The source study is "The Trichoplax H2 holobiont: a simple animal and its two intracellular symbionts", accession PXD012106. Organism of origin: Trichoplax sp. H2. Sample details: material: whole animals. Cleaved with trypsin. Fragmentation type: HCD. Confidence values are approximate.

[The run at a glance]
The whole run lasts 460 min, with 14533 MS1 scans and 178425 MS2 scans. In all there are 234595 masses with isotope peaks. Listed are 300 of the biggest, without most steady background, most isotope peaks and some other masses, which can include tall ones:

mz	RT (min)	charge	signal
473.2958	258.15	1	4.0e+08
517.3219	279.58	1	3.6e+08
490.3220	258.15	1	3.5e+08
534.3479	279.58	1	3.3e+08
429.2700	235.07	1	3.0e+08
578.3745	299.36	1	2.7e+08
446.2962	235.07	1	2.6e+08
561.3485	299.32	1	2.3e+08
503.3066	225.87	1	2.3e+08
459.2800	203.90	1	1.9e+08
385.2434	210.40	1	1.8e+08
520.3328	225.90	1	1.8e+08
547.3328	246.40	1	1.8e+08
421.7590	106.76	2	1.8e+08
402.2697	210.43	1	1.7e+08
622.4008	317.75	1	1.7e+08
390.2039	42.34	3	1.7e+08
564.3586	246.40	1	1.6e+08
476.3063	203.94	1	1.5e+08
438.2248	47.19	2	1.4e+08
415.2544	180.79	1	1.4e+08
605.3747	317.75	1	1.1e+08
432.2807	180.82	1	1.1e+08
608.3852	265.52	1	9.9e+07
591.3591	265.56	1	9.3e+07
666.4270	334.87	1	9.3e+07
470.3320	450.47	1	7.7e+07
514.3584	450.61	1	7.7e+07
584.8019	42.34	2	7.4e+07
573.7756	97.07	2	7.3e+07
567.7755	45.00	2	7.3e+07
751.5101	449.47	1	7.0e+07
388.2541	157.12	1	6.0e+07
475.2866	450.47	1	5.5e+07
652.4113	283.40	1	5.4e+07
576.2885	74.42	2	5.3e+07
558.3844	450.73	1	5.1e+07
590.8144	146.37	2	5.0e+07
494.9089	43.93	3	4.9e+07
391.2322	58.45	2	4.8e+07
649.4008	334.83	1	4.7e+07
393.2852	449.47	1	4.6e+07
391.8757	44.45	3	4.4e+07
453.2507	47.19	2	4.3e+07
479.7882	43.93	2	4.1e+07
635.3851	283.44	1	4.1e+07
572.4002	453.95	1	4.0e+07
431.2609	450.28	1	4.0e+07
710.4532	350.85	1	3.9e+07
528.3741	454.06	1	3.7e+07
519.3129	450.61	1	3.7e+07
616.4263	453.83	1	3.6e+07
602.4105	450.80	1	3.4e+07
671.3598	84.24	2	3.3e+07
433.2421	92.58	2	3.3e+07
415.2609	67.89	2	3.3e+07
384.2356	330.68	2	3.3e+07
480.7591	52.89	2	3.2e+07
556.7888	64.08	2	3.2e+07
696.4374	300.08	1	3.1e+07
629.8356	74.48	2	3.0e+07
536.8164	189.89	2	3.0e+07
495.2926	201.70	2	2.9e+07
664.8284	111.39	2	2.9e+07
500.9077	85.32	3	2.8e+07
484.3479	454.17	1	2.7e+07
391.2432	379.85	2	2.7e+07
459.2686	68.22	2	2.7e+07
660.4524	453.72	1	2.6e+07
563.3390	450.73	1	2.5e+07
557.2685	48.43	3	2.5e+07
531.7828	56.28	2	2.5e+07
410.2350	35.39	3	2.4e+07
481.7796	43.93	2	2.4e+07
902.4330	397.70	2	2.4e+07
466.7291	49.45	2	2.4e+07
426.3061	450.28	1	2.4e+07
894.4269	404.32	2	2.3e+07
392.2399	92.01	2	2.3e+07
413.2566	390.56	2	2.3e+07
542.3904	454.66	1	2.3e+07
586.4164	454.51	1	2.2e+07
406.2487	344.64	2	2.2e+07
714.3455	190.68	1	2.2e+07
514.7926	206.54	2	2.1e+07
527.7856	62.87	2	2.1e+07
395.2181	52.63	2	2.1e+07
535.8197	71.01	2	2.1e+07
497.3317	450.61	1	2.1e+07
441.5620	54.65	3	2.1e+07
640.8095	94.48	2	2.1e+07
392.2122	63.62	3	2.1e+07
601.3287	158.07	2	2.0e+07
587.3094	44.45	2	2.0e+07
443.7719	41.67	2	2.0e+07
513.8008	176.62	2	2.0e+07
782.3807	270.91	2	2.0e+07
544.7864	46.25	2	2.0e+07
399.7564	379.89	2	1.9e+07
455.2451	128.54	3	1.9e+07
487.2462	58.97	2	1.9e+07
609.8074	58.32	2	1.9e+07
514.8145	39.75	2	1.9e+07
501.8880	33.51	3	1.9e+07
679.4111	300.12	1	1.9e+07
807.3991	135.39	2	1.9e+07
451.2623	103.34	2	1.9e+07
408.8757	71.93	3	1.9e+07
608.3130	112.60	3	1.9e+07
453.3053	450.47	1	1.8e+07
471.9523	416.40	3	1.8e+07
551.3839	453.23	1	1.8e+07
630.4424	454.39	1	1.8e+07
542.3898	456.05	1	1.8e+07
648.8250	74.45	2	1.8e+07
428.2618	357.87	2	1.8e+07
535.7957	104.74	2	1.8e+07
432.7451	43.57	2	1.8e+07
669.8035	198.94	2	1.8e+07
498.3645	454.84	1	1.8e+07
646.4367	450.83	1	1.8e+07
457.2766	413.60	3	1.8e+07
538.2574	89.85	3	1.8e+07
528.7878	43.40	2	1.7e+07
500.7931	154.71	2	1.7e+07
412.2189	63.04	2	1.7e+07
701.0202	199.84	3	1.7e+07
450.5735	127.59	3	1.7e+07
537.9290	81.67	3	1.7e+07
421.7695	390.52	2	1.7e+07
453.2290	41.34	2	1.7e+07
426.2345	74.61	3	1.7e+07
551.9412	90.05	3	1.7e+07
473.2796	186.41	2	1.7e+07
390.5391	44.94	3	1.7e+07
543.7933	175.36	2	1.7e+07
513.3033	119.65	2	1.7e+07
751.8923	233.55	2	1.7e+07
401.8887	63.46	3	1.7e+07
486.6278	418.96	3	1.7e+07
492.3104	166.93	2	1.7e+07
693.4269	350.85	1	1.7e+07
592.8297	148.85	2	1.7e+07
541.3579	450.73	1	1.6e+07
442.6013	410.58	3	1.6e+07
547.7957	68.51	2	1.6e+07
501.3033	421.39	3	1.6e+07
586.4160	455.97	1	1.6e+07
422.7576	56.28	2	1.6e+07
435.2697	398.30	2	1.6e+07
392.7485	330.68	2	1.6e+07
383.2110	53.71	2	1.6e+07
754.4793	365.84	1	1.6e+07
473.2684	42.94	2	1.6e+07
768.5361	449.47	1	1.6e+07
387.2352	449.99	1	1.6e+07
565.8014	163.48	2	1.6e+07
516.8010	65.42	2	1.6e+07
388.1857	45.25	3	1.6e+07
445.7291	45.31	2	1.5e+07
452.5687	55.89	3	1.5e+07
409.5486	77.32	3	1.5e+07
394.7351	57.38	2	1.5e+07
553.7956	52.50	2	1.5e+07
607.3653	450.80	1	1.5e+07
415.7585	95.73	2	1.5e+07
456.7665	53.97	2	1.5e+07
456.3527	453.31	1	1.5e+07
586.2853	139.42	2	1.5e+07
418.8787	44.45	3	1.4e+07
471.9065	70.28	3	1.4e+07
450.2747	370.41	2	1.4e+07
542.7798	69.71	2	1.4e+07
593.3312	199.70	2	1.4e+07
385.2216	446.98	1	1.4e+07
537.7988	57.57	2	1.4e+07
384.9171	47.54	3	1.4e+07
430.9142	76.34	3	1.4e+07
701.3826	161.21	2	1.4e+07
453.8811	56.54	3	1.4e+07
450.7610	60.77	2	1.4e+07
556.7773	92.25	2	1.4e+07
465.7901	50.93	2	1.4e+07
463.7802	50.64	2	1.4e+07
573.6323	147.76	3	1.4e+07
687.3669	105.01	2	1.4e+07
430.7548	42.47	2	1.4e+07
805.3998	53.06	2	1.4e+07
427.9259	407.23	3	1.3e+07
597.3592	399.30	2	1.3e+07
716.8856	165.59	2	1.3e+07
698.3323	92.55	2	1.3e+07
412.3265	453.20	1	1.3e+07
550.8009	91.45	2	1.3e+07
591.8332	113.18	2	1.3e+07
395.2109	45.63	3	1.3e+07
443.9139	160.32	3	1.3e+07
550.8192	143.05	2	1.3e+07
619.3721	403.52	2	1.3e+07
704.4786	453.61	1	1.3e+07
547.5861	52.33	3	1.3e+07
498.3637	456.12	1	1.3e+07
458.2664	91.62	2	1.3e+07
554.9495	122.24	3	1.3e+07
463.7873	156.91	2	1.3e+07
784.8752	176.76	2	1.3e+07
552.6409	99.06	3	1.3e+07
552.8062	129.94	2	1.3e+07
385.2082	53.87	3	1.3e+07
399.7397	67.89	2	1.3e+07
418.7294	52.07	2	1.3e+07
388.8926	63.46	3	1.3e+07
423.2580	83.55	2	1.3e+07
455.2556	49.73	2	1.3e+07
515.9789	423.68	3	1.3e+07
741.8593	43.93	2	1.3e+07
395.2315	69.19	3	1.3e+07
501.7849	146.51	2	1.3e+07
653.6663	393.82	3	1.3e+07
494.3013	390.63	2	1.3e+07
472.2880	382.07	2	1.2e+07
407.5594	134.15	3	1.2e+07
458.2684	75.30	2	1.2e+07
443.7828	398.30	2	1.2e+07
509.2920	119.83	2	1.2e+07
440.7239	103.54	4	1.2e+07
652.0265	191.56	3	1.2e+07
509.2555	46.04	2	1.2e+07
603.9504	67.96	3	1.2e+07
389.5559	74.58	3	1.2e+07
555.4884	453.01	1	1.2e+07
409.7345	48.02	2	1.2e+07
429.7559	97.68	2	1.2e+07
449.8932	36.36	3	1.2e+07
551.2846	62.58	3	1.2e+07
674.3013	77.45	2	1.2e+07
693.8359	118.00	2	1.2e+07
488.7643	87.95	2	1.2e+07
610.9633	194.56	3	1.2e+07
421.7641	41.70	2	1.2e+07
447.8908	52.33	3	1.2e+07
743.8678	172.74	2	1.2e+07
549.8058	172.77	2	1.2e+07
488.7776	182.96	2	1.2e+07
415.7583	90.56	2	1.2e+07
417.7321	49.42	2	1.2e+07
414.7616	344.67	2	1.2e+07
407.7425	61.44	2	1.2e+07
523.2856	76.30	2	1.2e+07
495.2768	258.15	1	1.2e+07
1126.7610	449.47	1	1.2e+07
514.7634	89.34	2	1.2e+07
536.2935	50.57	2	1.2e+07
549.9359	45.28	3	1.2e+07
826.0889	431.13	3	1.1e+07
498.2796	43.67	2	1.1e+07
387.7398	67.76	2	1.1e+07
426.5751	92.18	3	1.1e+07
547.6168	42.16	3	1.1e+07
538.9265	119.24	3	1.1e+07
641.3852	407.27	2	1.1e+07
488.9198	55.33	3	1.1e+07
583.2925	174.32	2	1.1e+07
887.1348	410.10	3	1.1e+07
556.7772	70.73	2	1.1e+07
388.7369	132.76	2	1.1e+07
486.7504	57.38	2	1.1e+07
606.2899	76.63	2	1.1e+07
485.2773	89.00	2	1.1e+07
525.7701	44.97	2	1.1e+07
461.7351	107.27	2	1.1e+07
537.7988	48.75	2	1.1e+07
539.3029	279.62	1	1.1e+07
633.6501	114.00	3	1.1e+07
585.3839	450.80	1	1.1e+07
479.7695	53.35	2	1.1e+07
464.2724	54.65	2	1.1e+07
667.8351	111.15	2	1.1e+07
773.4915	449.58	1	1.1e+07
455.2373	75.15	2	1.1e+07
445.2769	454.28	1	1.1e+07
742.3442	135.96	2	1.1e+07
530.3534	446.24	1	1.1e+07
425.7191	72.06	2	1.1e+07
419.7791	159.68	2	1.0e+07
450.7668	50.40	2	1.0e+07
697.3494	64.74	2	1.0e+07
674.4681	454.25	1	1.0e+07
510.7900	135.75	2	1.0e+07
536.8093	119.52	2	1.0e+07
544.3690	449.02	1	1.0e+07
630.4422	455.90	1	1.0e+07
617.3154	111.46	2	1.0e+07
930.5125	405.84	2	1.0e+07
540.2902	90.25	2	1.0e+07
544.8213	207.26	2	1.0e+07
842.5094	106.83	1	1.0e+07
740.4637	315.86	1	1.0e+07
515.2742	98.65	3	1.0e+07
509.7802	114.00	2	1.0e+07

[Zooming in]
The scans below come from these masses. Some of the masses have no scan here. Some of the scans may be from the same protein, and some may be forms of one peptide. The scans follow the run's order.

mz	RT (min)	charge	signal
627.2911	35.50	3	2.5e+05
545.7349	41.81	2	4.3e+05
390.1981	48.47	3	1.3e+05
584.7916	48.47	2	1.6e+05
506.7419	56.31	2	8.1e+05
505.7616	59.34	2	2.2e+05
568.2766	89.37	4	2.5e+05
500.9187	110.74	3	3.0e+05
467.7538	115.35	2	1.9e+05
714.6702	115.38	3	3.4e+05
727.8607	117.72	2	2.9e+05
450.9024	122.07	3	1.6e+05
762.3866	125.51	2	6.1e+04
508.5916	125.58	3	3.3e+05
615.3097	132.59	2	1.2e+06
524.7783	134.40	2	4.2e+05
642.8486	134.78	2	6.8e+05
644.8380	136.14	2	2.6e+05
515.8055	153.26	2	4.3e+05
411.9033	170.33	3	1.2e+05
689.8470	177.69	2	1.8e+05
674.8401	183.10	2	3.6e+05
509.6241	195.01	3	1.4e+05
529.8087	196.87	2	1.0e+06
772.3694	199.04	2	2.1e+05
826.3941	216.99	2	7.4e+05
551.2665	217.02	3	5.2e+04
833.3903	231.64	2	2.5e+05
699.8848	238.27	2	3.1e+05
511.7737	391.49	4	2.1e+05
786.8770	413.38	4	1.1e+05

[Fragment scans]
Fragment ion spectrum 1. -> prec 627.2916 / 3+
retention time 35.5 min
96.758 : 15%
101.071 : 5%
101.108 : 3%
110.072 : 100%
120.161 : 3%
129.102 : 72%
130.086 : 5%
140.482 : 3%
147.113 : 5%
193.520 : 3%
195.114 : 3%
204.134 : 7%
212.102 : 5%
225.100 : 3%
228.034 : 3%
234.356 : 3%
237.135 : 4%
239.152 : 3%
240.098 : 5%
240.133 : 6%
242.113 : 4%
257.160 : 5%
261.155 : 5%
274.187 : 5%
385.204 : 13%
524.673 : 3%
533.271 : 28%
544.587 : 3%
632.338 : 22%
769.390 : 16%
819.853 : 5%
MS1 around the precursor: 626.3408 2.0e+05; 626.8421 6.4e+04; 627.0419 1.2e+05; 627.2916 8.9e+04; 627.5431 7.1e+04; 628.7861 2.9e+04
Candidate: NPQSMYTTTSQQAHTGK, probability 70%
Source protein: Uncharacterized protein (TRIADDRAFT_54649, B3RSM0, Trichoplax adhaerens), if the peptide is right
Peak labels: 101.071 immonium Q | 101.108 immonium K | 110.072 immonium H | 129.102 y1-H2O | 130.086 y1-NH3 | 147.113 y1 | 204.134 y2 | 212.102 b2 | 385.204 y7^2+ | 769.390 y7

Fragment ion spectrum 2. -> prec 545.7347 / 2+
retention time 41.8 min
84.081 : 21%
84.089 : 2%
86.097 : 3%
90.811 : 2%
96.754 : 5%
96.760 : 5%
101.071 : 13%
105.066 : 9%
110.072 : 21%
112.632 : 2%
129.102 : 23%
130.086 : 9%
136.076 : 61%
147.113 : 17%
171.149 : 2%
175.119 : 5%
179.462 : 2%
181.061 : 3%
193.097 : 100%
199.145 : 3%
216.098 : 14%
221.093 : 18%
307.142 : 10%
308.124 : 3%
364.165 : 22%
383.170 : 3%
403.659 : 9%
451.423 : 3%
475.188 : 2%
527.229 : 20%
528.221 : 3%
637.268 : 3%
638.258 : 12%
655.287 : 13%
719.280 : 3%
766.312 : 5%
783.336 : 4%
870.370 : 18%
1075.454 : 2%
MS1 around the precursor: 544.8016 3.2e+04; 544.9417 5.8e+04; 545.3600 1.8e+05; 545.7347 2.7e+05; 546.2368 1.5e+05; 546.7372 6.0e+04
Candidate: GYSQQYGC(cam)K, probability 99%
Source protein: GDP-L-fucose synthase (TRIADDRAFT_14880, B3RSB0, Trichoplax adhaerens)
Peak labels: 84.081 immonium K-NH3 | 101.071 immonium Q | 129.102 y1-H2O | 130.086 y1-NH3 | 136.076 immonium Y | 147.113 y1 | 193.097 a2 | 216.098 int SQ | 221.093 b2 | 307.142 y2 | 308.124 b3 | 364.165 y3 | 527.229 y4 | 638.258 y5-NH3 | 655.287 y5 | 766.312 b7-H2O | 783.336 y6 | 870.370 y7

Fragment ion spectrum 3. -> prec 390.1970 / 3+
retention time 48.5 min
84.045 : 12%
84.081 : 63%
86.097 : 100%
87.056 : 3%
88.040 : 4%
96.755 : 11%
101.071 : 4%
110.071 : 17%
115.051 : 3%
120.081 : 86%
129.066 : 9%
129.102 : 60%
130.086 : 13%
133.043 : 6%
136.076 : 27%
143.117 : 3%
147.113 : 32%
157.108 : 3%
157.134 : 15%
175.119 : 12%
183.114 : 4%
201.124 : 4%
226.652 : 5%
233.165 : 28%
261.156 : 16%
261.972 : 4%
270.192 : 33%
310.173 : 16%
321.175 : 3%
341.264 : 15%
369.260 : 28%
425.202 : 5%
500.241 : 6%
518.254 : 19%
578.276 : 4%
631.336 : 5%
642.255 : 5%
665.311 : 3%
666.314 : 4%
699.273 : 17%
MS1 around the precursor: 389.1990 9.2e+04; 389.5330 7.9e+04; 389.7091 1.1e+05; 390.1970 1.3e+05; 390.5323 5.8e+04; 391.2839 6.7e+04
Candidate: RLVTGGC(cam)DYK, probability 99%
Source protein: Protein SEC13 homolog (TRIADDRAFT_24138, B3RUX0, Trichoplax adhaerens)
Peak labels: 84.081 immonium K-NH3 | 86.097 immonium L/I | 87.056 int GG-CO | 88.040 immonium D | 115.051 int GG | 129.102 y1-H2O | 130.086 y1-NH3 | 133.043 immonium C(cam) | 136.076 immonium Y | 147.113 y1 | 183.114 int VT-H2O | 201.124 int VT | 226.652 b4-H2O^2+ | 270.192 b2 | 310.173 y2 | 341.264 a3 | 369.260 b3 | 425.202 y3 | 642.255 y5 | 699.273 y6

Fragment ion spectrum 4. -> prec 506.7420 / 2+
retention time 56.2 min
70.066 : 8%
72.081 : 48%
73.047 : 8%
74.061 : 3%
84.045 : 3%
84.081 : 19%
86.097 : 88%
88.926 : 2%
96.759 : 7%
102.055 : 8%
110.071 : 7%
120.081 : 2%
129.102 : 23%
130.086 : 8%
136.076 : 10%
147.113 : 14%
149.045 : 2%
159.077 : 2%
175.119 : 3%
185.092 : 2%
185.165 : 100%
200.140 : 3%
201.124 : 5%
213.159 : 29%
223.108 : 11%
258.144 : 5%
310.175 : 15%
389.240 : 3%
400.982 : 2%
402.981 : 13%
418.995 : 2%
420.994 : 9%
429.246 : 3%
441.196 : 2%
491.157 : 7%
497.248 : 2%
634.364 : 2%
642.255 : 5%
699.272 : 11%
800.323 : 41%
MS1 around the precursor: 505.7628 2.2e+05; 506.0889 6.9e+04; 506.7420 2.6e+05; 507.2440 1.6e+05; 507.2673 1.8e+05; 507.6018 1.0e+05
Against scan 3, this peptide measures about 156.10 Da lighter. Recurring here: scan 3's y1, y2, y5 and y6. Moved by the same mass: scan 3's b3 to 213.159 (b2 here).
Candidate: LVTGGC(cam)DYK, probability 99%
Source protein: Protein SEC13 homolog (TRIADDRAFT_24138, B3RUX0, Trichoplax adhaerens)
Peak labels: 72.081 immonium V | 74.061 immonium T | 84.081 immonium K-NH3 | 86.097 immonium L/I | 129.102 y1-H2O | 130.086 y1-NH3 | 136.076 immonium Y | 147.113 y1 | 159.077 int TG | 185.165 a2 | 201.124 int VT | 213.159 b2 | 258.144 int VTG | 310.175 y2 | 441.196 y8-H2O^2+ | 642.255 y5 | 699.272 y6 | 800.323 y7

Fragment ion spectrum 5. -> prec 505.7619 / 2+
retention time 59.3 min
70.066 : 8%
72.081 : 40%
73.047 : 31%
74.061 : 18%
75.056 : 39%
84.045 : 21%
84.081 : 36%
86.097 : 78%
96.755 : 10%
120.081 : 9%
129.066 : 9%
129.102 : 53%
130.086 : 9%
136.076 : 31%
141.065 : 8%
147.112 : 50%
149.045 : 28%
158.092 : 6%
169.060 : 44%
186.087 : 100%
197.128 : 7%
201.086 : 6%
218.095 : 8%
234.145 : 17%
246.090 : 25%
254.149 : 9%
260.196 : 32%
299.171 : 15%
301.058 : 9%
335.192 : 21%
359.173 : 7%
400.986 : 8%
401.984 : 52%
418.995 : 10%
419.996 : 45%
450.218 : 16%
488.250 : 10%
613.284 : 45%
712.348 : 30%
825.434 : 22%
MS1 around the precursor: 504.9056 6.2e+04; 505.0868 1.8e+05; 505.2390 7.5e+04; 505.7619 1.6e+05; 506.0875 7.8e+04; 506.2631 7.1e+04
Candidate: GQIVYDTSK, probability 99%
Source protein: GDP-L-fucose synthase (TRIADDRAFT_14880, B3RSB0, Trichoplax adhaerens)
Peak labels: 72.081 immonium V | 74.061 immonium T | 84.045 immonium Q-NH3 | 84.081 immonium K-NH3 | 86.097 immonium L/I | 129.102 y1-H2O | 130.086 y1-NH3 | 136.076 immonium Y | 147.112 y1 | 158.092 a2 | 169.060 b2-NH3 | 186.087 b2 | 234.145 y2 | 299.171 b3 | 335.192 y3 | 450.218 y4 | 613.284 y5 | 712.348 y6 | 825.434 y7

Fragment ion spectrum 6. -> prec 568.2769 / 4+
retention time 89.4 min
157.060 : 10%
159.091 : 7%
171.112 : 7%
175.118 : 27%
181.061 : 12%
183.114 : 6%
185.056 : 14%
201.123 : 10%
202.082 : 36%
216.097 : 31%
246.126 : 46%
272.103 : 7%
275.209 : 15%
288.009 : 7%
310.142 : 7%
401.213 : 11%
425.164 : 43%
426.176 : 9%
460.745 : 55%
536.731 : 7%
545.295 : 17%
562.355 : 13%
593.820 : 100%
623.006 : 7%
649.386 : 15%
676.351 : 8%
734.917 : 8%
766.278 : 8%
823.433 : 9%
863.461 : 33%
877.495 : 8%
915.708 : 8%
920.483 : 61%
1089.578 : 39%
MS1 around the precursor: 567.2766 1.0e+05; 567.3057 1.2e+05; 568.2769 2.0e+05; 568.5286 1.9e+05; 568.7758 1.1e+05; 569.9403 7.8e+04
Candidate: SNESNHNLSTPPDDLSSTVKK, probability 90%
Source protein: Pyridoxal-dependent decarboxylase domain-containing protein 1 (TRIADDRAFT_53620, B3RPQ2, Trichoplax adhaerens)
Peak labels: 185.056 b2-NH3 | 202.082 b2 | 275.209 y2 | 310.142 int PPD | 425.164 int PPDD | 545.295 y10^2+ | 562.355 y5 | 593.820 y11^2+ | 649.386 y6 | 766.278 b7-NH3 | 877.495 y8 | 1089.578 y10

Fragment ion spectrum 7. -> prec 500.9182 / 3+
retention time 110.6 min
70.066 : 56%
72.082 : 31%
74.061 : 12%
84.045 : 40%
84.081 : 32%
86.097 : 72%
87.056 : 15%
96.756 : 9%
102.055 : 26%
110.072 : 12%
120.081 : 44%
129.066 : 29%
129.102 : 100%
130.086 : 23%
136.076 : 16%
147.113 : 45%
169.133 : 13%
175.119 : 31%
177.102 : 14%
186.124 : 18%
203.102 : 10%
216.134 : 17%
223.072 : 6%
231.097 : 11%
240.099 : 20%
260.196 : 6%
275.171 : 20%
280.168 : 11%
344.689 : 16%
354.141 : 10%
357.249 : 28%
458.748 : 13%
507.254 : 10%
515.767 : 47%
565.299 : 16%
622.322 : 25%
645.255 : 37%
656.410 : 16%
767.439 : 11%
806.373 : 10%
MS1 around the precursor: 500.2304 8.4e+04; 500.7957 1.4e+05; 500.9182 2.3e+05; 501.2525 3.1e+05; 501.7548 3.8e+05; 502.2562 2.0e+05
Candidate: EQNVNLDELRDR, probability 99%
Source protein: Cytochrome b-c1 complex subunit Rieske, mitochondrial (TRIADDRAFT_24746, B3RVC6, Trichoplax adhaerens)
Peak labels: 72.082 immonium V | 84.045 immonium E-H2O | 86.097 immonium L/I | 87.056 immonium N | 102.055 a1 | 175.119 y1 | 240.099 b2-H2O | 280.168 y4^2+ | 344.689 y5^2+ | 354.141 b3-H2O | 458.748 y7^2+ | 507.254 y8-NH3^2+ | 515.767 y8^2+ | 565.299 y9^2+ | 622.322 y10^2+

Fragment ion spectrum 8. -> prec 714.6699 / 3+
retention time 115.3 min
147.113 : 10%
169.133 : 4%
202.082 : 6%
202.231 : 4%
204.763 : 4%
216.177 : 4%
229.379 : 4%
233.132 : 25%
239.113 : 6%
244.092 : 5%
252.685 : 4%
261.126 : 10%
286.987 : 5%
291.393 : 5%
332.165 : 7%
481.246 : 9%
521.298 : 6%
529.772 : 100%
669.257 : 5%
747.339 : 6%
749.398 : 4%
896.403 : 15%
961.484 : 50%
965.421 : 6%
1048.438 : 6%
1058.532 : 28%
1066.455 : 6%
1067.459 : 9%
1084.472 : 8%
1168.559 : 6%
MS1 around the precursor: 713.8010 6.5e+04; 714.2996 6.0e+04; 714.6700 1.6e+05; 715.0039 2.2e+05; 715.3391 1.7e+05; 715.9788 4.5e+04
Against scan 6, this peptide measures about 128.09 Da lighter. The peaks in common include scan 6's b2. Shifted by that mass, divided by the ion's charge: scan 6's y2 to 147.113 (y1 here), y6 to 521.298 (y5 here), y8 to 749.398 (y7 here), y10 to 961.484 (y9 here), y10^2+ to 481.246 (y9^2+ here).
Candidate: SNESNHNLSTPPDDLSSTVK, probability 90%
Source protein: Pyridoxal-dependent decarboxylase domain-containing protein 1 (TRIADDRAFT_53620, B3RPQ2, Trichoplax adhaerens)
Peak labels: 147.113 y1 | 202.082 b2 | 244.092 int NE | 481.246 y9^2+ | 521.298 y5 | 529.772 y10^2+ | 669.257 b6 | 749.398 y7 | 896.403 b8 | 961.484 y9 | 965.421 b9-H2O | 1058.532 y10 | 1066.455 b10-H2O | 1067.459 b10-NH3 | 1084.472 b10

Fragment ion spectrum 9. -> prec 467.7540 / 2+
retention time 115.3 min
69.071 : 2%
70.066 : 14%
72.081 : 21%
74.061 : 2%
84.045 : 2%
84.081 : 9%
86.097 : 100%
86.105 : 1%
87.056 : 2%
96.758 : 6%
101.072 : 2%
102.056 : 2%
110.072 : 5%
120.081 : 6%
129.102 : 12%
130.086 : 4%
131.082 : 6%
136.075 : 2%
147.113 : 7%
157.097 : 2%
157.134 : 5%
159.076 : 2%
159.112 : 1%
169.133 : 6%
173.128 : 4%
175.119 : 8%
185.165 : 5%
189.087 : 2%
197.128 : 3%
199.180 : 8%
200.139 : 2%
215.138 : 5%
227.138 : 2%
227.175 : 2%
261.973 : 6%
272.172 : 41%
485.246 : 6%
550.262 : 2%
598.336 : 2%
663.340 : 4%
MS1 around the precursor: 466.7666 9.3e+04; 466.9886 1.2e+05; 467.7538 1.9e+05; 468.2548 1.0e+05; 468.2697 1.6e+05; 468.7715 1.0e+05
Candidate: SAIIYDPR, probability 95%
Source protein: ADP-dependent glucokinase (TRIADDRAFT_54192, B3RRD0, Trichoplax adhaerens)
Peak labels: 70.066 immonium P | 86.097 immonium L/I | 131.082 a2 | 136.075 immonium Y | 159.076 b2 | 175.119 y1 | 199.180 int II-CO | 227.175 int II | 272.172 y2 | 550.262 y4 | 663.340 b6

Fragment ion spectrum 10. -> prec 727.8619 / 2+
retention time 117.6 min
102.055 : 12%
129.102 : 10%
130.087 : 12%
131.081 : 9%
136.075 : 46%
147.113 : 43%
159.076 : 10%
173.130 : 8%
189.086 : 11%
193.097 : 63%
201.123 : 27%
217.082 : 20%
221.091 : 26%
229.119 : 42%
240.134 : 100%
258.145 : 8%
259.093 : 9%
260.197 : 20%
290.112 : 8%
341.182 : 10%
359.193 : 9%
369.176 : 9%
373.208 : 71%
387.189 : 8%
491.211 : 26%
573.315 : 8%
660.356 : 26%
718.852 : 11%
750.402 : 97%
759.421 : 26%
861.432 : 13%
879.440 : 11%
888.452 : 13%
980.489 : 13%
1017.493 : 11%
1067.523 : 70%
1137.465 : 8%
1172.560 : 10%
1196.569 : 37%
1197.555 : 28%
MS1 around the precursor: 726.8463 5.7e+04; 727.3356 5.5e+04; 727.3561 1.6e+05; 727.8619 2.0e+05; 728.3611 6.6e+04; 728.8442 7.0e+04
Candidate: GTVESTEPTYELK via the M+1 peak, probability 90%
Source protein: Pyridoxal-dependent decarboxylase domain-containing protein 1 (TRIADDRAFT_53620, B3RPQ2, Trichoplax adhaerens)
Peak labels: 102.055 immonium E | 129.102 y1-H2O | 130.087 y1-NH3 | 131.081 a2 | 136.075 immonium Y | 147.113 y1 | 159.076 b2 | 173.130 int TV-CO | 189.086 int ST | 201.123 int TV | 217.082 int ES | 229.119 int VE | 240.134 b3-H2O | 258.145 b3 | 260.197 y2 | 359.193 a4 | 369.176 b4-H2O | 387.189 b4 | 491.211 int EPTY | 718.852 prec-NH3^2+ | 750.402 y6 | 861.432 y7-H2O | 879.440 y7 | 980.489 y8 | 1067.523 y9 | 1196.569 y10

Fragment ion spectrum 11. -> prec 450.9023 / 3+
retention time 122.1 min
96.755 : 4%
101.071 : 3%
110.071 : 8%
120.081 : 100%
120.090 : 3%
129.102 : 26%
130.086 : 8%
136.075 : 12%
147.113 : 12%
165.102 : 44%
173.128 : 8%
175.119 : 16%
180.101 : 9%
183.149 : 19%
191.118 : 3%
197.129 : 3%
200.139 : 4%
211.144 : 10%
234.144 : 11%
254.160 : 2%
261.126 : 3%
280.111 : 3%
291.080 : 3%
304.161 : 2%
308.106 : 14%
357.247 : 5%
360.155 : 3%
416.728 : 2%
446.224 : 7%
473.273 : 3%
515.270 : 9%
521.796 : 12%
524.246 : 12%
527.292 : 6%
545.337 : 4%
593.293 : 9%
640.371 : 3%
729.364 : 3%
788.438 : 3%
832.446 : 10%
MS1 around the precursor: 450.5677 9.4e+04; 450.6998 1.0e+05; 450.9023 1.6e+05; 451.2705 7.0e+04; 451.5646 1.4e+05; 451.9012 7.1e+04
Candidate: FC(cam)PLTADKIER via the M+1 peak, probability 99%
Source protein: P/Homo B domain-containing protein (TRIADDRAFT_22925, B3RSJ2, Trichoplax adhaerens)
Peak labels: 120.081 immonium F | 175.119 y1 | 183.149 int PL-CO | 211.144 int PL | 280.111 a2 | 304.161 y2 | 308.106 b2 | 416.728 y7^2+ | 473.273 y8^2+ | 521.796 y9^2+ | 545.337 y4 | 593.293 y10-NH3^2+ | 832.446 y7

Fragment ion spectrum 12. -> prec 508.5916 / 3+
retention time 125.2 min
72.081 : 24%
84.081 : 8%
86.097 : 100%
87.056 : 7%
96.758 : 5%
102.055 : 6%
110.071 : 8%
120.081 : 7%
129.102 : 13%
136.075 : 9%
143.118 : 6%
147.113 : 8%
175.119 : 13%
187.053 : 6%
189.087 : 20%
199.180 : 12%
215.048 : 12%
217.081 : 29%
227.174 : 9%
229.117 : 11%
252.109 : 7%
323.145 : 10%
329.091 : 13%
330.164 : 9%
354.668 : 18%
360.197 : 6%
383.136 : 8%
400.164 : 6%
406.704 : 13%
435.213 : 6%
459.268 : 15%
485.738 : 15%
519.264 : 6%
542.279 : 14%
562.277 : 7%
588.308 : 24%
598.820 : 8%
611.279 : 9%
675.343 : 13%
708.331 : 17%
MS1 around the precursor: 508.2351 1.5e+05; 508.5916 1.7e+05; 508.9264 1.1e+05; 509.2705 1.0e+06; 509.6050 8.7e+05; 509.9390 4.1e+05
Candidate: NHAPVPSLPGESYR, probability 90%
Source protein: Sulfite oxidase (TRIADDRAFT_22538, B3RRA2, Trichoplax adhaerens)
Peak labels: 72.081 immonium V | 86.097 immonium L/I | 87.056 a1 | 102.055 immonium E | 110.071 immonium H | 136.075 immonium Y | 175.119 y1 | 189.087 int ES-CO | 217.081 int ES | 252.109 b2 | 323.145 b3 | 354.668 y6^2+ | 519.264 b5 | 611.279 y5 | 708.331 y6

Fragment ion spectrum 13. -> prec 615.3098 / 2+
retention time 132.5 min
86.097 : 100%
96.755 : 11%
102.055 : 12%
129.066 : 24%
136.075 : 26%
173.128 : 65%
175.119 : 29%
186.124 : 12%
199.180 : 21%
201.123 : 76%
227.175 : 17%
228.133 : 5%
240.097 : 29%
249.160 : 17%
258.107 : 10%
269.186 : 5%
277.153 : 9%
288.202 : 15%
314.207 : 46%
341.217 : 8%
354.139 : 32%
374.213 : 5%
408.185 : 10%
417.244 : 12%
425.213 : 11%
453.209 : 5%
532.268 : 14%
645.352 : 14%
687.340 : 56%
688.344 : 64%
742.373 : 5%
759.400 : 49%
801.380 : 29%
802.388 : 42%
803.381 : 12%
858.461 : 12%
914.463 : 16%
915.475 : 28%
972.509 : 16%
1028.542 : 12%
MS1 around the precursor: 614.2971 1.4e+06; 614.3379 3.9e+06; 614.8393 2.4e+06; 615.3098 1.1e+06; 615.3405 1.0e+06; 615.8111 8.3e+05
Candidate: EQNVNLDELR, probability 99%
Source protein: Cytochrome b-c1 complex subunit Rieske, mitochondrial (TRIADDRAFT_24746, B3RVC6, Trichoplax adhaerens)
Peak labels: 86.097 immonium L/I | 102.055 a1 | 175.119 y1 | 240.097 b2-H2O | 258.107 b2 | 288.202 y2 | 354.139 b3-H2O | 417.244 y3 | 453.209 b4-H2O | 532.268 y4 | 645.352 y5 | 742.373 y6-NH3 | 759.400 y6 | 858.461 y7 | 972.509 y8
Looks chimeric with: SIILNPSEAQR (2+), giving 201.123 b2 | 314.207 b3 | 374.213 y3 | 687.340 y6 | 801.380 y7 | 914.463 y8

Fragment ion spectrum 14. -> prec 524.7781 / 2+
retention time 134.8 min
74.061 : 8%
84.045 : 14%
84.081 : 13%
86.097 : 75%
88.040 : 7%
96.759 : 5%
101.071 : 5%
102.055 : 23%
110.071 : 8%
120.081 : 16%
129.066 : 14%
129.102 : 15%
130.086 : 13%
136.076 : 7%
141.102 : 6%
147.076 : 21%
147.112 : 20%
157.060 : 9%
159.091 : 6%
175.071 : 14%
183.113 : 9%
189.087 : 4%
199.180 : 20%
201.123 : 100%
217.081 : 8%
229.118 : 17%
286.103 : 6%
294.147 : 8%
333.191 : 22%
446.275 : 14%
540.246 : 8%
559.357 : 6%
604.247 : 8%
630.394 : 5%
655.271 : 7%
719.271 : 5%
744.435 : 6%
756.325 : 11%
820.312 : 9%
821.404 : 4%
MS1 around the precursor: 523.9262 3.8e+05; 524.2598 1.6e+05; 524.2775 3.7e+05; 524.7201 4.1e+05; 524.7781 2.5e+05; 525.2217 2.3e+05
Candidate: SSENAILWK via the M+1 peak, probability 90%
Source protein: MHD domain-containing protein (TRIADDRAFT_64000, B3RZ74, Trichoplax adhaerens)
Peak labels: 84.045 immonium E-H2O | 84.081 immonium K-NH3 | 86.097 immonium L/I | 102.055 immonium E | 129.102 y1-H2O | 130.086 y1-NH3 | 147.076 a2 | 147.112 y1 | 157.060 b2-H2O | 159.091 immonium W | 175.071 b2 | 286.103 b3-H2O | 333.191 y2 | 446.275 y3 | 559.357 y4 | 630.394 y5 | 744.435 y6

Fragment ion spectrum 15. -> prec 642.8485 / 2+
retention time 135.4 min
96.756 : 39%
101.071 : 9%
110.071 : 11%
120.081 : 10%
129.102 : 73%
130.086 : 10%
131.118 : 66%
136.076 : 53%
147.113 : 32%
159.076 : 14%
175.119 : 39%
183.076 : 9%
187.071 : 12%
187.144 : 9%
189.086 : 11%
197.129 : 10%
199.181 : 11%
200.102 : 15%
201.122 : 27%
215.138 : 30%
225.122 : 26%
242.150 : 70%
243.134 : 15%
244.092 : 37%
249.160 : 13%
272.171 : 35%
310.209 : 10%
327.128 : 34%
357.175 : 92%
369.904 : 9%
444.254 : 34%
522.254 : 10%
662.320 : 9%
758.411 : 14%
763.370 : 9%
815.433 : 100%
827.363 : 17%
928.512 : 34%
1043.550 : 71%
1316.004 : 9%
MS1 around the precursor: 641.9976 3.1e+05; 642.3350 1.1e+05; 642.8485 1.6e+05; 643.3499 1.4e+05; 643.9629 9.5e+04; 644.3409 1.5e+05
Candidate: LQDIGSNIATPR, probability 99%
Source protein: Corrinoid adenosyltransferase MMAB (TRIADDRAFT_32318, B3SAN8, Trichoplax adhaerens)
Peak labels: 101.071 immonium Q | 175.119 y1 | 225.122 b2-NH3 | 242.150 b2 | 244.092 int QD | 272.171 y2 | 357.175 b3 | 444.254 y4 | 758.411 y7 | 815.433 y8 | 928.512 y9 | 1043.550 y10

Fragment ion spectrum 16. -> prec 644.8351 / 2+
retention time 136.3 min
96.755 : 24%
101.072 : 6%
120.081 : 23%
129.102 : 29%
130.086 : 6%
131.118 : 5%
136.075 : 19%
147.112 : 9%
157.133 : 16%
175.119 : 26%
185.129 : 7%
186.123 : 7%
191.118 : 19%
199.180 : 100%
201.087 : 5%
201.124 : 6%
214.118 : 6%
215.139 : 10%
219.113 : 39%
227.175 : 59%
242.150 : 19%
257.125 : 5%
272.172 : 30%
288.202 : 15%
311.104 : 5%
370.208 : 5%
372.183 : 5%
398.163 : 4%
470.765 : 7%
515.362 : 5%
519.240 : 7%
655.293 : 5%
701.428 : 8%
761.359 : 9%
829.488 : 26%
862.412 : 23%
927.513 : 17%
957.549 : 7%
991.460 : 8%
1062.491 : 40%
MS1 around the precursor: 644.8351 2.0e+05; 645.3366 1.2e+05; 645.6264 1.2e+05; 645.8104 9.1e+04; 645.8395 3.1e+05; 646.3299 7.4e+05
Candidate: LLAETLEEQDK, probability 99%
Source protein: Pyridoxal-dependent decarboxylase domain-containing protein 1 (TRIADDRAFT_53620, B3RPQ2, Trichoplax adhaerens)
Peak labels: 101.072 immonium Q | 129.102 y1-H2O | 130.086 y1-NH3 | 147.112 y1 | 199.180 a2 | 227.175 b2 | 372.183 y3-H2O | 519.240 y4 | 761.359 y6 | 862.412 y7 | 991.460 y8 | 1062.491 y9

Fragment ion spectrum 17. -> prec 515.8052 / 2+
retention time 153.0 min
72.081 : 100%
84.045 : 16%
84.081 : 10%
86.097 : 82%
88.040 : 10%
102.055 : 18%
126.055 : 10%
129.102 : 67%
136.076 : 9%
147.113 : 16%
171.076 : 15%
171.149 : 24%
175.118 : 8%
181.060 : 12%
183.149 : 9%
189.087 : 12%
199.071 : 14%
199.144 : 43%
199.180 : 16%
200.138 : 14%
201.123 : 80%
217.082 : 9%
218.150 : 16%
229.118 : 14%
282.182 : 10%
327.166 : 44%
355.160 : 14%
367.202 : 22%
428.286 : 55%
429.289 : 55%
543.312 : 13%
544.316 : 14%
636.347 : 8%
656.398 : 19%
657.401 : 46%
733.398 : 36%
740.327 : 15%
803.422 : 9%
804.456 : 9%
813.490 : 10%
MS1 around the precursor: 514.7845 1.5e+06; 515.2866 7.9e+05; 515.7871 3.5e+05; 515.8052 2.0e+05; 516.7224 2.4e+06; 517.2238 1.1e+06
Candidate: VVVPGYIGAR, probability 90%
Source protein: Sulfite oxidase (TRIADDRAFT_22538, B3RRA2, Trichoplax adhaerens)
Peak labels: 72.081 immonium V | 86.097 immonium L/I | 136.076 immonium Y | 171.149 a2 | 175.118 y1 | 199.144 b2 | 367.202 y7^2+ | 636.347 y6 | 733.398 y7

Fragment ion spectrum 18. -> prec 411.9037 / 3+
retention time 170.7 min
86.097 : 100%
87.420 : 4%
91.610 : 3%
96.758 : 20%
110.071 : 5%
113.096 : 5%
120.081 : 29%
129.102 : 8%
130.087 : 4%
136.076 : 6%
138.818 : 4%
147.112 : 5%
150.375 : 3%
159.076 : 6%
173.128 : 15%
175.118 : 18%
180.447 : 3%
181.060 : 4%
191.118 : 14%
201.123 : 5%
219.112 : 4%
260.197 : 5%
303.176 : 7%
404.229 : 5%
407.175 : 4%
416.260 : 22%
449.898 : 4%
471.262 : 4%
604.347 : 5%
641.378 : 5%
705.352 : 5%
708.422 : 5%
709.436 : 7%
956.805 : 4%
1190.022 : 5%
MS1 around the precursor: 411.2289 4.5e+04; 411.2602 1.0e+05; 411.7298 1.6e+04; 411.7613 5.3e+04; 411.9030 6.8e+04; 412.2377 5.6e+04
Candidate: KGFAVSDILQR, probability 99%
Source protein: Pyridoxal-dependent decarboxylase domain-containing protein 1 (TRIADDRAFT_53620, B3RPQ2, Trichoplax adhaerens)
Peak labels: 86.097 immonium L/I | 120.081 immonium F | 175.118 y1 | 191.118 int FA-CO | 219.112 int FA | 303.176 y2 | 404.229 b4 | 416.260 y3 | 705.352 b7

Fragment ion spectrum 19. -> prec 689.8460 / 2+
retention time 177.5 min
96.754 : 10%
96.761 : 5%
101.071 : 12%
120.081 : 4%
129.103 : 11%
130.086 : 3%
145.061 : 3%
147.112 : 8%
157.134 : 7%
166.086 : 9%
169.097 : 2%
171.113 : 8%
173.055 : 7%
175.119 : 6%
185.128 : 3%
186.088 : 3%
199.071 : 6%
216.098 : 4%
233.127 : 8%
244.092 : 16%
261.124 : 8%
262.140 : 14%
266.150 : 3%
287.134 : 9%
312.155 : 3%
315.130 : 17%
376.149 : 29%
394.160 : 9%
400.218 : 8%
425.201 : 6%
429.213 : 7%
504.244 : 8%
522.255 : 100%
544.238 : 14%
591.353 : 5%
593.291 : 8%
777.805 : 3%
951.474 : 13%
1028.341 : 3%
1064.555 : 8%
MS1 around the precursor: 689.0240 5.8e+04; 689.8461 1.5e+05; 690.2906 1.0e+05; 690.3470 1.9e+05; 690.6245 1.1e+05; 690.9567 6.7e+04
Candidate: N(deam)GAAIDTGSPYAIK, probability 90%
Source protein: Sulfite oxidase (TRIADDRAFT_22538, B3RRA2, Trichoplax adhaerens)
Peak labels: 129.103 y1-H2O | 130.086 y1-NH3 | 145.061 a2 | 147.112 y1 | 173.055 b2 | 216.098 a3 | 244.092 b3 | 287.134 a4 | 315.130 b4 | 591.353 y5 | 951.474 y9 | 1064.555 y10

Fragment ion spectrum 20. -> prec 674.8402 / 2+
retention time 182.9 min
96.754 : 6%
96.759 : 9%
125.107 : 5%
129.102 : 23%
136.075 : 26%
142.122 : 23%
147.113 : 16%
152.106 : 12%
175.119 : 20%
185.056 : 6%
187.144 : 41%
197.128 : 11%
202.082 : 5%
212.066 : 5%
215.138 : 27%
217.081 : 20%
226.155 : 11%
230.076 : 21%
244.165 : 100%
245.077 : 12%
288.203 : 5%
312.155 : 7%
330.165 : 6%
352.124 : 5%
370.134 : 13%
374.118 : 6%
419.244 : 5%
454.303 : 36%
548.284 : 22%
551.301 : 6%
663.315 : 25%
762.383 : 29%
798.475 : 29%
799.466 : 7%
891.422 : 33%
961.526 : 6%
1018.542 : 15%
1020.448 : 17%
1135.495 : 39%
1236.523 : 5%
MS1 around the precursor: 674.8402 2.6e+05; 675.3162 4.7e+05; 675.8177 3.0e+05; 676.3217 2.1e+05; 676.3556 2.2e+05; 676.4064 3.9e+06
Candidate: DNTGYGSSIPIPK, probability 99%
Source protein: Sulfite oxidase (TRIADDRAFT_22538, B3RRA2, Trichoplax adhaerens)
Peak labels: 129.102 y1-H2O | 136.075 immonium Y | 147.113 y1 | 202.082 a2 | 212.066 b2-H2O | 226.155 y2-H2O | 230.076 b2 | 244.165 y2 | 370.134 b4-H2O | 454.303 y4 | 551.301 y11-H2O^2+ | 798.475 y8 | 961.526 y9 | 1018.542 y10

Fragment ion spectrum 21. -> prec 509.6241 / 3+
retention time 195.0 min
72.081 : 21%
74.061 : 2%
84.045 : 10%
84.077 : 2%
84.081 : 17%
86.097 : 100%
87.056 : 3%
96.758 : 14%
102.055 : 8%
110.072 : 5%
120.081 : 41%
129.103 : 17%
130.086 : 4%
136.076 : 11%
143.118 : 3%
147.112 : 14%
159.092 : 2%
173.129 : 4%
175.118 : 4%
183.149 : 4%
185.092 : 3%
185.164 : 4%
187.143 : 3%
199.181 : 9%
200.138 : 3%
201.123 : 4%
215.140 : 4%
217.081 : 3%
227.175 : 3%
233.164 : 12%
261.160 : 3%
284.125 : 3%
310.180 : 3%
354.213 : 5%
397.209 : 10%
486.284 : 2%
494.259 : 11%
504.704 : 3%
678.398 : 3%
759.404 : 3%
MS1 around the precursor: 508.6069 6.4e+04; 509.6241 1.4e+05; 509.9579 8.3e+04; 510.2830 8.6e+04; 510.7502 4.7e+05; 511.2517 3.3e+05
Candidate: KGPAPLNLEIPSYK, probability 90%
Source protein: Cytochrome b-c1 complex subunit Rieske, mitochondrial (TRIADDRAFT_24746, B3RVC6, Trichoplax adhaerens)
Peak labels: 74.061 y1^2+ | 84.045 immonium E-H2O | 84.081 immonium K-NH3 | 86.097 immonium L/I | 87.056 immonium N | 102.055 immonium E | 129.103 y1-H2O | 130.086 y1-NH3 | 136.076 immonium Y | 147.112 y1 | 185.092 int PS | 310.180 y2 | 354.213 b4 | 397.209 y3 | 494.259 y4 | 678.398 b7

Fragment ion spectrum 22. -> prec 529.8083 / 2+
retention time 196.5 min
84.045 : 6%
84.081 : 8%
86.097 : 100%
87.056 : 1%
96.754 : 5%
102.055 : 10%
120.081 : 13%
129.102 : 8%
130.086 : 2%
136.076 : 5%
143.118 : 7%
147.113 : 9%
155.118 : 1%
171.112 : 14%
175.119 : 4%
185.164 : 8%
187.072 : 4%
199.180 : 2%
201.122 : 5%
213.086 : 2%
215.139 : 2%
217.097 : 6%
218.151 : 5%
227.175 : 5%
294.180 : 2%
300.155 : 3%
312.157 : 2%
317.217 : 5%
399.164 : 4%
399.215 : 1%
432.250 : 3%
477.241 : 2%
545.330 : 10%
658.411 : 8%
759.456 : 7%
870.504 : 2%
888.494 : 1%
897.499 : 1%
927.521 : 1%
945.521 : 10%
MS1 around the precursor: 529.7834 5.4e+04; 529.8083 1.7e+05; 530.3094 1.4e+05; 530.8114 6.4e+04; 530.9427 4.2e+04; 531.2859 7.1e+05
Candidate: LGETLLDVAK, probability 99%
Source protein: 2Fe-2S ferredoxin-type domain-containing protein (TRIADDRAFT_25670, B3RYB5, Trichoplax adhaerens)
Peak labels: 84.045 immonium E-H2O | 84.081 immonium K-NH3 | 86.097 immonium L/I | 102.055 immonium E | 129.102 y1-H2O | 130.086 y1-NH3 | 143.118 a2 | 147.113 y1 | 171.112 b2 | 187.072 int GE | 199.180 int LL-CO | 201.122 y2-NH3 | 215.139 int TL | 218.151 y2 | 227.175 int LL | 300.155 b3 | 317.217 y3 | 432.250 y4 | 545.330 y5 | 658.411 y6 | 759.456 y7 | 870.504 y8-H2O | 888.494 y8 | 927.521 y9-H2O | 945.521 y9

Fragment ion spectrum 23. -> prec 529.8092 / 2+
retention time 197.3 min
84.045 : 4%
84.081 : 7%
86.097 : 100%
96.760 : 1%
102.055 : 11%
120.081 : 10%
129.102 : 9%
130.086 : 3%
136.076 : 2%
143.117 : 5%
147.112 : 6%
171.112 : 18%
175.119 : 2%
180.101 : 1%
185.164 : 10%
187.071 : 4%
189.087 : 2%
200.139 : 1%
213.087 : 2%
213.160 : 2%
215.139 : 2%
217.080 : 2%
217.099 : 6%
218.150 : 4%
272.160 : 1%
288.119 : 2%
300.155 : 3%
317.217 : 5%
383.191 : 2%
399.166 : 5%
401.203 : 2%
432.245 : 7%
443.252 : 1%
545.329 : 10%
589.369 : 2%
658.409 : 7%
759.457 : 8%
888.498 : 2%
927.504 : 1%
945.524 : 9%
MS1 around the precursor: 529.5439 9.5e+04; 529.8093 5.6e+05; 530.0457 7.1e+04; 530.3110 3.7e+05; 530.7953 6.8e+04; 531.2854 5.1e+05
Same precursor as scan 22. Recurring here: scan 22's y2, y3, y4, y5, y6, y7, y8 and y9.
Candidate: LGETLLDVAK, probability 99%
Source protein: 2Fe-2S ferredoxin-type domain-containing protein (TRIADDRAFT_25670, B3RYB5, Trichoplax adhaerens)
Peak labels: 84.045 immonium E-H2O | 84.081 immonium K-NH3 | 86.097 immonium L/I | 102.055 immonium E | 129.102 y1-H2O | 130.086 y1-NH3 | 143.117 a2 | 147.112 y1 | 171.112 b2 | 187.071 int GE | 200.139 y2-H2O | 215.139 int TL | 218.150 y2 | 272.160 a3 | 288.119 int GET | 300.155 b3 | 317.217 y3 | 383.191 b4-H2O | 401.203 b4 | 432.245 y4 | 443.252 int TLLD | 545.329 y5 | 658.409 y6 | 759.457 y7 | 888.498 y8 | 927.504 y9-H2O | 945.524 y9

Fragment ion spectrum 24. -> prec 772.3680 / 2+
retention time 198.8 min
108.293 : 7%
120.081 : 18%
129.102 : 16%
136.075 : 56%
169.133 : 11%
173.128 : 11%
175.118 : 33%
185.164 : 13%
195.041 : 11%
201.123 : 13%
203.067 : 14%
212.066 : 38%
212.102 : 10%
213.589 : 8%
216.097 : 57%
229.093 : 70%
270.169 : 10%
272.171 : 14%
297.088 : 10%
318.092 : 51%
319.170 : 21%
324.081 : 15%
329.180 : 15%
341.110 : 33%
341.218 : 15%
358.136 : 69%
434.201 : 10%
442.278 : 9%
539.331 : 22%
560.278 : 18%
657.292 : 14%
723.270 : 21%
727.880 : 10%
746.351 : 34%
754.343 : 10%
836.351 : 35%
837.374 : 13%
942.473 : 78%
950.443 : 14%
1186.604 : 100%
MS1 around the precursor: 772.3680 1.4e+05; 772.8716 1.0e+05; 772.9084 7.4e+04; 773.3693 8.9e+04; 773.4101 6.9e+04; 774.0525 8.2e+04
Candidate: NNEPFPVWGSGSPR, probability 99%
Source protein: GDP-L-fucose synthase (TRIADDRAFT_14880, B3RSB0, Trichoplax adhaerens)
Peak labels: 120.081 immonium F | 175.118 y1 | 212.066 b2-NH3 | 229.093 b2 | 272.171 y2 | 341.110 b3-NH3 | 358.136 b3 | 560.278 y6 | 746.351 y7 | 942.473 y9 | 1186.604 y11

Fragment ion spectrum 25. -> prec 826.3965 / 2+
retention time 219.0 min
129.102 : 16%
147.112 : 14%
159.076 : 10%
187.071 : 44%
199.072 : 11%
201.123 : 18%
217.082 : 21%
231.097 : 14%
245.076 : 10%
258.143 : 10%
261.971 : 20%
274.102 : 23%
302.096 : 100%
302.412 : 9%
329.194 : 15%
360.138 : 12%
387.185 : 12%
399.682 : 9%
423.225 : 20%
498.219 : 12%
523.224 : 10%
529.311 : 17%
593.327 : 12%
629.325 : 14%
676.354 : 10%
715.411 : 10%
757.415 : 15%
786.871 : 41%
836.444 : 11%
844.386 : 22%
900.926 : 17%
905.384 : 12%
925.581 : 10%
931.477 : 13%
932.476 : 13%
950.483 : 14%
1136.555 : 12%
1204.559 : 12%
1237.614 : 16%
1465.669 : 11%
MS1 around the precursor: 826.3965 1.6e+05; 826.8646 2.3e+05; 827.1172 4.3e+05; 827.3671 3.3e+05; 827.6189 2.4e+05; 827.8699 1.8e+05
Candidate: DADLTDANATAAVFEK, probability 99%
Source protein: GDP-L-fucose synthase (TRIADDRAFT_14880, B3RSB0, Trichoplax adhaerens)
Peak labels: 129.102 y1-H2O | 147.112 y1 | 159.076 a2 | 187.071 b2 | 199.072 int TD-H2O | 217.082 int TD | 258.143 y2-H2O | 274.102 a3 | 302.096 b3 | 423.225 y3 | 498.219 b5-H2O | 593.327 y5 | 836.444 y8 | 932.476 y9-H2O | 950.483 y9 | 1136.555 y11 | 1237.614 y12

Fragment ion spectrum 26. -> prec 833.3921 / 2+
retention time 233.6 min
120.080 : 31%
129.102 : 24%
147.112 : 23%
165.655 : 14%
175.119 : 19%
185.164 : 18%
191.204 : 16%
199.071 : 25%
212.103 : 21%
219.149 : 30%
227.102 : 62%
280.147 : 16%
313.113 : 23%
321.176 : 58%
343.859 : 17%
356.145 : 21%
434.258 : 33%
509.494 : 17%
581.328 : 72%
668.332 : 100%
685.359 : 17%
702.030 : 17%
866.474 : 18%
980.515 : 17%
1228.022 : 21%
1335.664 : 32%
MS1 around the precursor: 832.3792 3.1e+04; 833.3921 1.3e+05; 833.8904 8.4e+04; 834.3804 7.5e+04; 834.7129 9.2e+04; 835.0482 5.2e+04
Candidate: ESNPEENWVFLSSK, probability 99%
Source protein: GDP-L-fucose synthase (TRIADDRAFT_14880, B3RSB0, Trichoplax adhaerens)
Peak labels: 120.080 immonium F | 129.102 y1-H2O | 147.112 y1 | 199.071 b2-H2O | 212.103 int NP | 227.102 int PE | 313.113 b3-H2O | 321.176 y3 | 356.145 int PEE | 434.258 y4 | 581.328 y5 | 668.332 y11^2+ | 866.474 y7 | 980.515 y8 | 1335.664 y11

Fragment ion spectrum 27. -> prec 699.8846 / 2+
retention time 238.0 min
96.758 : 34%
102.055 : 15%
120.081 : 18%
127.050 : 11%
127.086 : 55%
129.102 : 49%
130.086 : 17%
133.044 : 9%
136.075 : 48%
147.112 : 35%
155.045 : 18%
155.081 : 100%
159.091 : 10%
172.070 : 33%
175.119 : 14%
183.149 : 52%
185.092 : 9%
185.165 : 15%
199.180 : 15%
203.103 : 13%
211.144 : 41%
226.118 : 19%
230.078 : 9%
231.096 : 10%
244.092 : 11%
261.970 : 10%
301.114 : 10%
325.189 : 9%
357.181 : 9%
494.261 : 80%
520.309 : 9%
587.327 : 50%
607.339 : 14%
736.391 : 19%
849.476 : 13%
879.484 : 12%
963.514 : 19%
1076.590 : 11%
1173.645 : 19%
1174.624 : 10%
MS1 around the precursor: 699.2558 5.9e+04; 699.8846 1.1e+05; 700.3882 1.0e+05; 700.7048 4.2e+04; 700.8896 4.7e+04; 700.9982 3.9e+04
Relative to scan 21, this peptide measures about 128.10 Da lighter. Shared peaks include scan 21's y1 and y4. Moved by the same mass: scan 21's b4 to 226.118 (b3 here).
Candidate: GPAPLNLEIPSYK, probability 99%
Source protein: Cytochrome b-c1 complex subunit Rieske, mitochondrial (TRIADDRAFT_24746, B3RVC6, Trichoplax adhaerens)
Peak labels: 102.055 immonium E | 127.086 a2 | 129.102 y1-H2O | 130.086 y1-NH3 | 136.075 immonium Y | 147.112 y1 | 155.081 b2 | 183.149 int PL-CO | 185.092 int PS | 211.144 int PL | 226.118 b3 | 494.261 y4 | 587.327 y10^2+ | 607.339 y5 | 736.391 y6 | 849.476 y7 | 963.514 y8 | 1076.590 y9 | 1173.645 y10

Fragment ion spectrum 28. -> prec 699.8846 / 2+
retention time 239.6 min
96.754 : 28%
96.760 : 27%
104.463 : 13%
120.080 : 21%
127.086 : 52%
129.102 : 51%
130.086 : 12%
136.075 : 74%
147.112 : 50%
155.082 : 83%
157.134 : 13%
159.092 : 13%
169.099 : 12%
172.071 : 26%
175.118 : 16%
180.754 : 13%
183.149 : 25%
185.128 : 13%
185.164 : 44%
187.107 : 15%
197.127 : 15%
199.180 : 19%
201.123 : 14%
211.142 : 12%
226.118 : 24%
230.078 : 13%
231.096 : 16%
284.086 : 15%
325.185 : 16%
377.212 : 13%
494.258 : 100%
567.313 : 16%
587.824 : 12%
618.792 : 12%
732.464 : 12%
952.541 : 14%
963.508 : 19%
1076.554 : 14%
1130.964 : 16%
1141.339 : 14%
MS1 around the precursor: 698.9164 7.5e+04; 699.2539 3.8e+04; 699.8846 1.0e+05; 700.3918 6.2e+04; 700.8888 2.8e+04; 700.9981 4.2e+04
Same precursor as scan 27, but 2 min later. Recurring here: that scan's b2, b3, y1, y4 and y8.
Candidate: GPAPLNLEIPSYK, probability 90%
Source protein: Cytochrome b-c1 complex subunit Rieske, mitochondrial (TRIADDRAFT_24746, B3RVC6, Trichoplax adhaerens)
Peak labels: 127.086 a2 | 129.102 y1-H2O | 130.086 y1-NH3 | 136.075 immonium Y | 147.112 y1 | 155.082 b2 | 169.099 int PA | 183.149 int PL-CO | 211.142 int PL | 226.118 b3 | 325.185 int PLN | 494.258 y4 | 567.313 int PLNLE | 963.508 y8

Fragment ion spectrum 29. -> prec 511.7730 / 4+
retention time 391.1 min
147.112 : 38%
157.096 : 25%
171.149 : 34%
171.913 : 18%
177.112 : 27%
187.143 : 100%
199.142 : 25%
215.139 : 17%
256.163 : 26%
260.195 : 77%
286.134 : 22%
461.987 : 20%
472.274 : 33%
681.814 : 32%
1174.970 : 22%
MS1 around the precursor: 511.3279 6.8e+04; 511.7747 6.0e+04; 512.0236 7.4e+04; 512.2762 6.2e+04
Candidate: GVVVTILDDGLEHSHPDIK, probability 90%
Source protein: P/Homo B domain-containing protein (TRIADDRAFT_22925, B3RSJ2, Trichoplax adhaerens)
Peak labels: 147.112 y1 | 157.096 b2 | 171.149 int VV-CO | 187.143 int TI-CO | 199.142 int VV | 215.139 int TI | 256.163 b3 | 260.195 y2 | 472.274 y4 | 681.814 y12^2+

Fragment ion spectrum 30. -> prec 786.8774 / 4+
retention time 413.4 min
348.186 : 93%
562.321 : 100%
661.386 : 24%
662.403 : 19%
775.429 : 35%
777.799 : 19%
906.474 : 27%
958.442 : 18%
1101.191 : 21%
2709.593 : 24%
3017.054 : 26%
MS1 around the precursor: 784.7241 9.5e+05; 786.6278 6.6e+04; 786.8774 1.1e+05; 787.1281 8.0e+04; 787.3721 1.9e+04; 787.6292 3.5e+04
Candidate: TTQDDVDEFISC(cam)LRDEITVMNVTINSK via the M+1 peak, probability 60%
Source protein: Pyridoxal-dependent decarboxylase domain-containing protein 1 (TRIADDRAFT_53620, B3RPQ2, Trichoplax adhaerens), if the peptide is right
Peak labels: 348.186 y3 | 562.321 y5 | 661.386 y6 | 775.429 y7 | 906.474 y8

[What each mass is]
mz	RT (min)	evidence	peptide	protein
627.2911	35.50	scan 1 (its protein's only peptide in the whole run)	NPQSMYTTTSQQAHTGK (uncertain)	Uncharacterized protein (B3RSM0), if the peptide is right (rests on one peptide)
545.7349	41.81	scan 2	GYSQQYGC(cam)K	GDP-L-fucose synthase (B3RSB0)
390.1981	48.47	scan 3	RLVTGGC(cam)DYK	Protein SEC13 homolog (B3RUX0)
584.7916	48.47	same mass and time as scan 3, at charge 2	RLVTGGC(cam)DYK	Protein SEC13 homolog (B3RUX0)
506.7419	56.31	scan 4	LVTGGC(cam)DYK	Protein SEC13 homolog (B3RUX0)
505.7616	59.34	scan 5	GQIVYDTSK	GDP-L-fucose synthase (B3RSB0)
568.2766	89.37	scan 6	SNESNHNLSTPPDDLSSTVKK	Pyridoxal-dependent decarboxylase domain-containing protein 1 (B3RPQ2)
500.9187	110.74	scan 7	EQNVNLDELRDR	Cytochrome b-c1 complex subunit Rieske, mitochondrial (B3RVC6)
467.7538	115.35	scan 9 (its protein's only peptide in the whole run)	SAIIYDPR	ADP-dependent glucokinase (B3RRD0) (rests on one peptide)
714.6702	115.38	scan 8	SNESNHNLSTPPDDLSSTVK	Pyridoxal-dependent decarboxylase domain-containing protein 1 (B3RPQ2)
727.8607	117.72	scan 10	GTVESTEPTYELK via the M+1 peak	Pyridoxal-dependent decarboxylase domain-containing protein 1 (B3RPQ2)
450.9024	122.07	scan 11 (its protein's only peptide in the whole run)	FC(cam)PLTADKIER via the M+1 peak	P/Homo B domain-containing protein (B3RSJ2) (rests on one peptide)
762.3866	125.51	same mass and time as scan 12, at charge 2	NHAPVPSLPGESYR	Sulfite oxidase (B3RRA2)
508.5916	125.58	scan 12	NHAPVPSLPGESYR	Sulfite oxidase (B3RRA2)
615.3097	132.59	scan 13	EQNVNLDELR	Cytochrome b-c1 complex subunit Rieske, mitochondrial (B3RVC6)
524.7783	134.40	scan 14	SSENAILWK via the M+1 peak	MHD domain-containing protein (B3RZ74)
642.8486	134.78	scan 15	LQDIGSNIATPR	Corrinoid adenosyltransferase MMAB (B3SAN8)
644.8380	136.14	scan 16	LLAETLEEQDK	Pyridoxal-dependent decarboxylase domain-containing protein 1 (B3RPQ2)
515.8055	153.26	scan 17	VVVPGYIGAR	Sulfite oxidase (B3RRA2)
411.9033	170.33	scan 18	KGFAVSDILQR	Pyridoxal-dependent decarboxylase domain-containing protein 1 (B3RPQ2)
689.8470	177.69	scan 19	N(deam)GAAIDTGSPYAIK	Sulfite oxidase (B3RRA2)
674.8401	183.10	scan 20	DNTGYGSSIPIPK	Sulfite oxidase (B3RRA2)
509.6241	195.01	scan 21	KGPAPLNLEIPSYK	Cytochrome b-c1 complex subunit Rieske, mitochondrial (B3RVC6)
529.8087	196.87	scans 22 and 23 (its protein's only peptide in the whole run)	LGETLLDVAK	2Fe-2S ferredoxin-type domain-containing protein (B3RYB5) (rests on one peptide)
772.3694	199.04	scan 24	NNEPFPVWGSGSPR	GDP-L-fucose synthase (B3RSB0)
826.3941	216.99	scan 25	DADLTDANATAAVFEK	GDP-L-fucose synthase (B3RSB0)
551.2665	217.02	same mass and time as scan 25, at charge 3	DADLTDANATAAVFEK	GDP-L-fucose synthase (B3RSB0)
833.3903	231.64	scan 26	ESNPEENWVFLSSK	GDP-L-fucose synthase (B3RSB0)
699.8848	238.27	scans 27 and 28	GPAPLNLEIPSYK	Cytochrome b-c1 complex subunit Rieske, mitochondrial (B3RVC6)
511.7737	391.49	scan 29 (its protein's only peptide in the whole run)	GVVVTILDDGLEHSHPDIK	P/Homo B domain-containing protein (B3RSJ2) (rests on one peptide)
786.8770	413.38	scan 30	TTQDDVDEFISC(cam)LRDEITVMNVTINSK via the M+1 peak (uncertain)	Pyridoxal-dependent decarboxylase domain-containing protein 1 (B3RPQ2), if the peptide is right

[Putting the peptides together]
- Scans 2, 5, 24, 25 and 26: 5 peptides of GDP-L-fucose synthase (TRIADDRAFT_14880, B3RSB0, Trichoplax adhaerens). These scans cover residues 21-50, 146-154, 191-204 and 257-265 of its 311 residues.
- Scans 3 and 4: 2 peptides of Protein SEC13 homolog (TRIADDRAFT_24138, B3RUX0, Trichoplax adhaerens). These scans cover residues 179-188 of its 314 residues.
- Scans 6, 8, 10, 16 and 18: 5 peptides of Pyridoxal-dependent decarboxylase domain-containing protein 1 (TRIADDRAFT_53620, B3RPQ2, Trichoplax adhaerens). These scans cover residues 71-81, 391-411, 559-569 and 679-691 of its 704 residues. Scan 30 may belong here too.
- Scans 7, 13, 21, 27 and 28: 4 peptides of Cytochrome b-c1 complex subunit Rieske, mitochondrial (TRIADDRAFT_24746, B3RVC6, Trichoplax adhaerens). These scans cover residues 114-125 and 178-191 of its 201 residues.
- Scans 11 and 29: 2 peptides of P/Homo B domain-containing protein (TRIADDRAFT_22925, B3RSJ2, Trichoplax adhaerens). These scans cover residues 168-186 and 473-483 of its 726 residues.
- Scans 12, 17, 19 and 20: 4 peptides of Sulfite oxidase (TRIADDRAFT_22538, B3RRA2, Trichoplax adhaerens). These scans cover residues 45-58, 154-166, 195-204 and 264-277 of its 377 residues.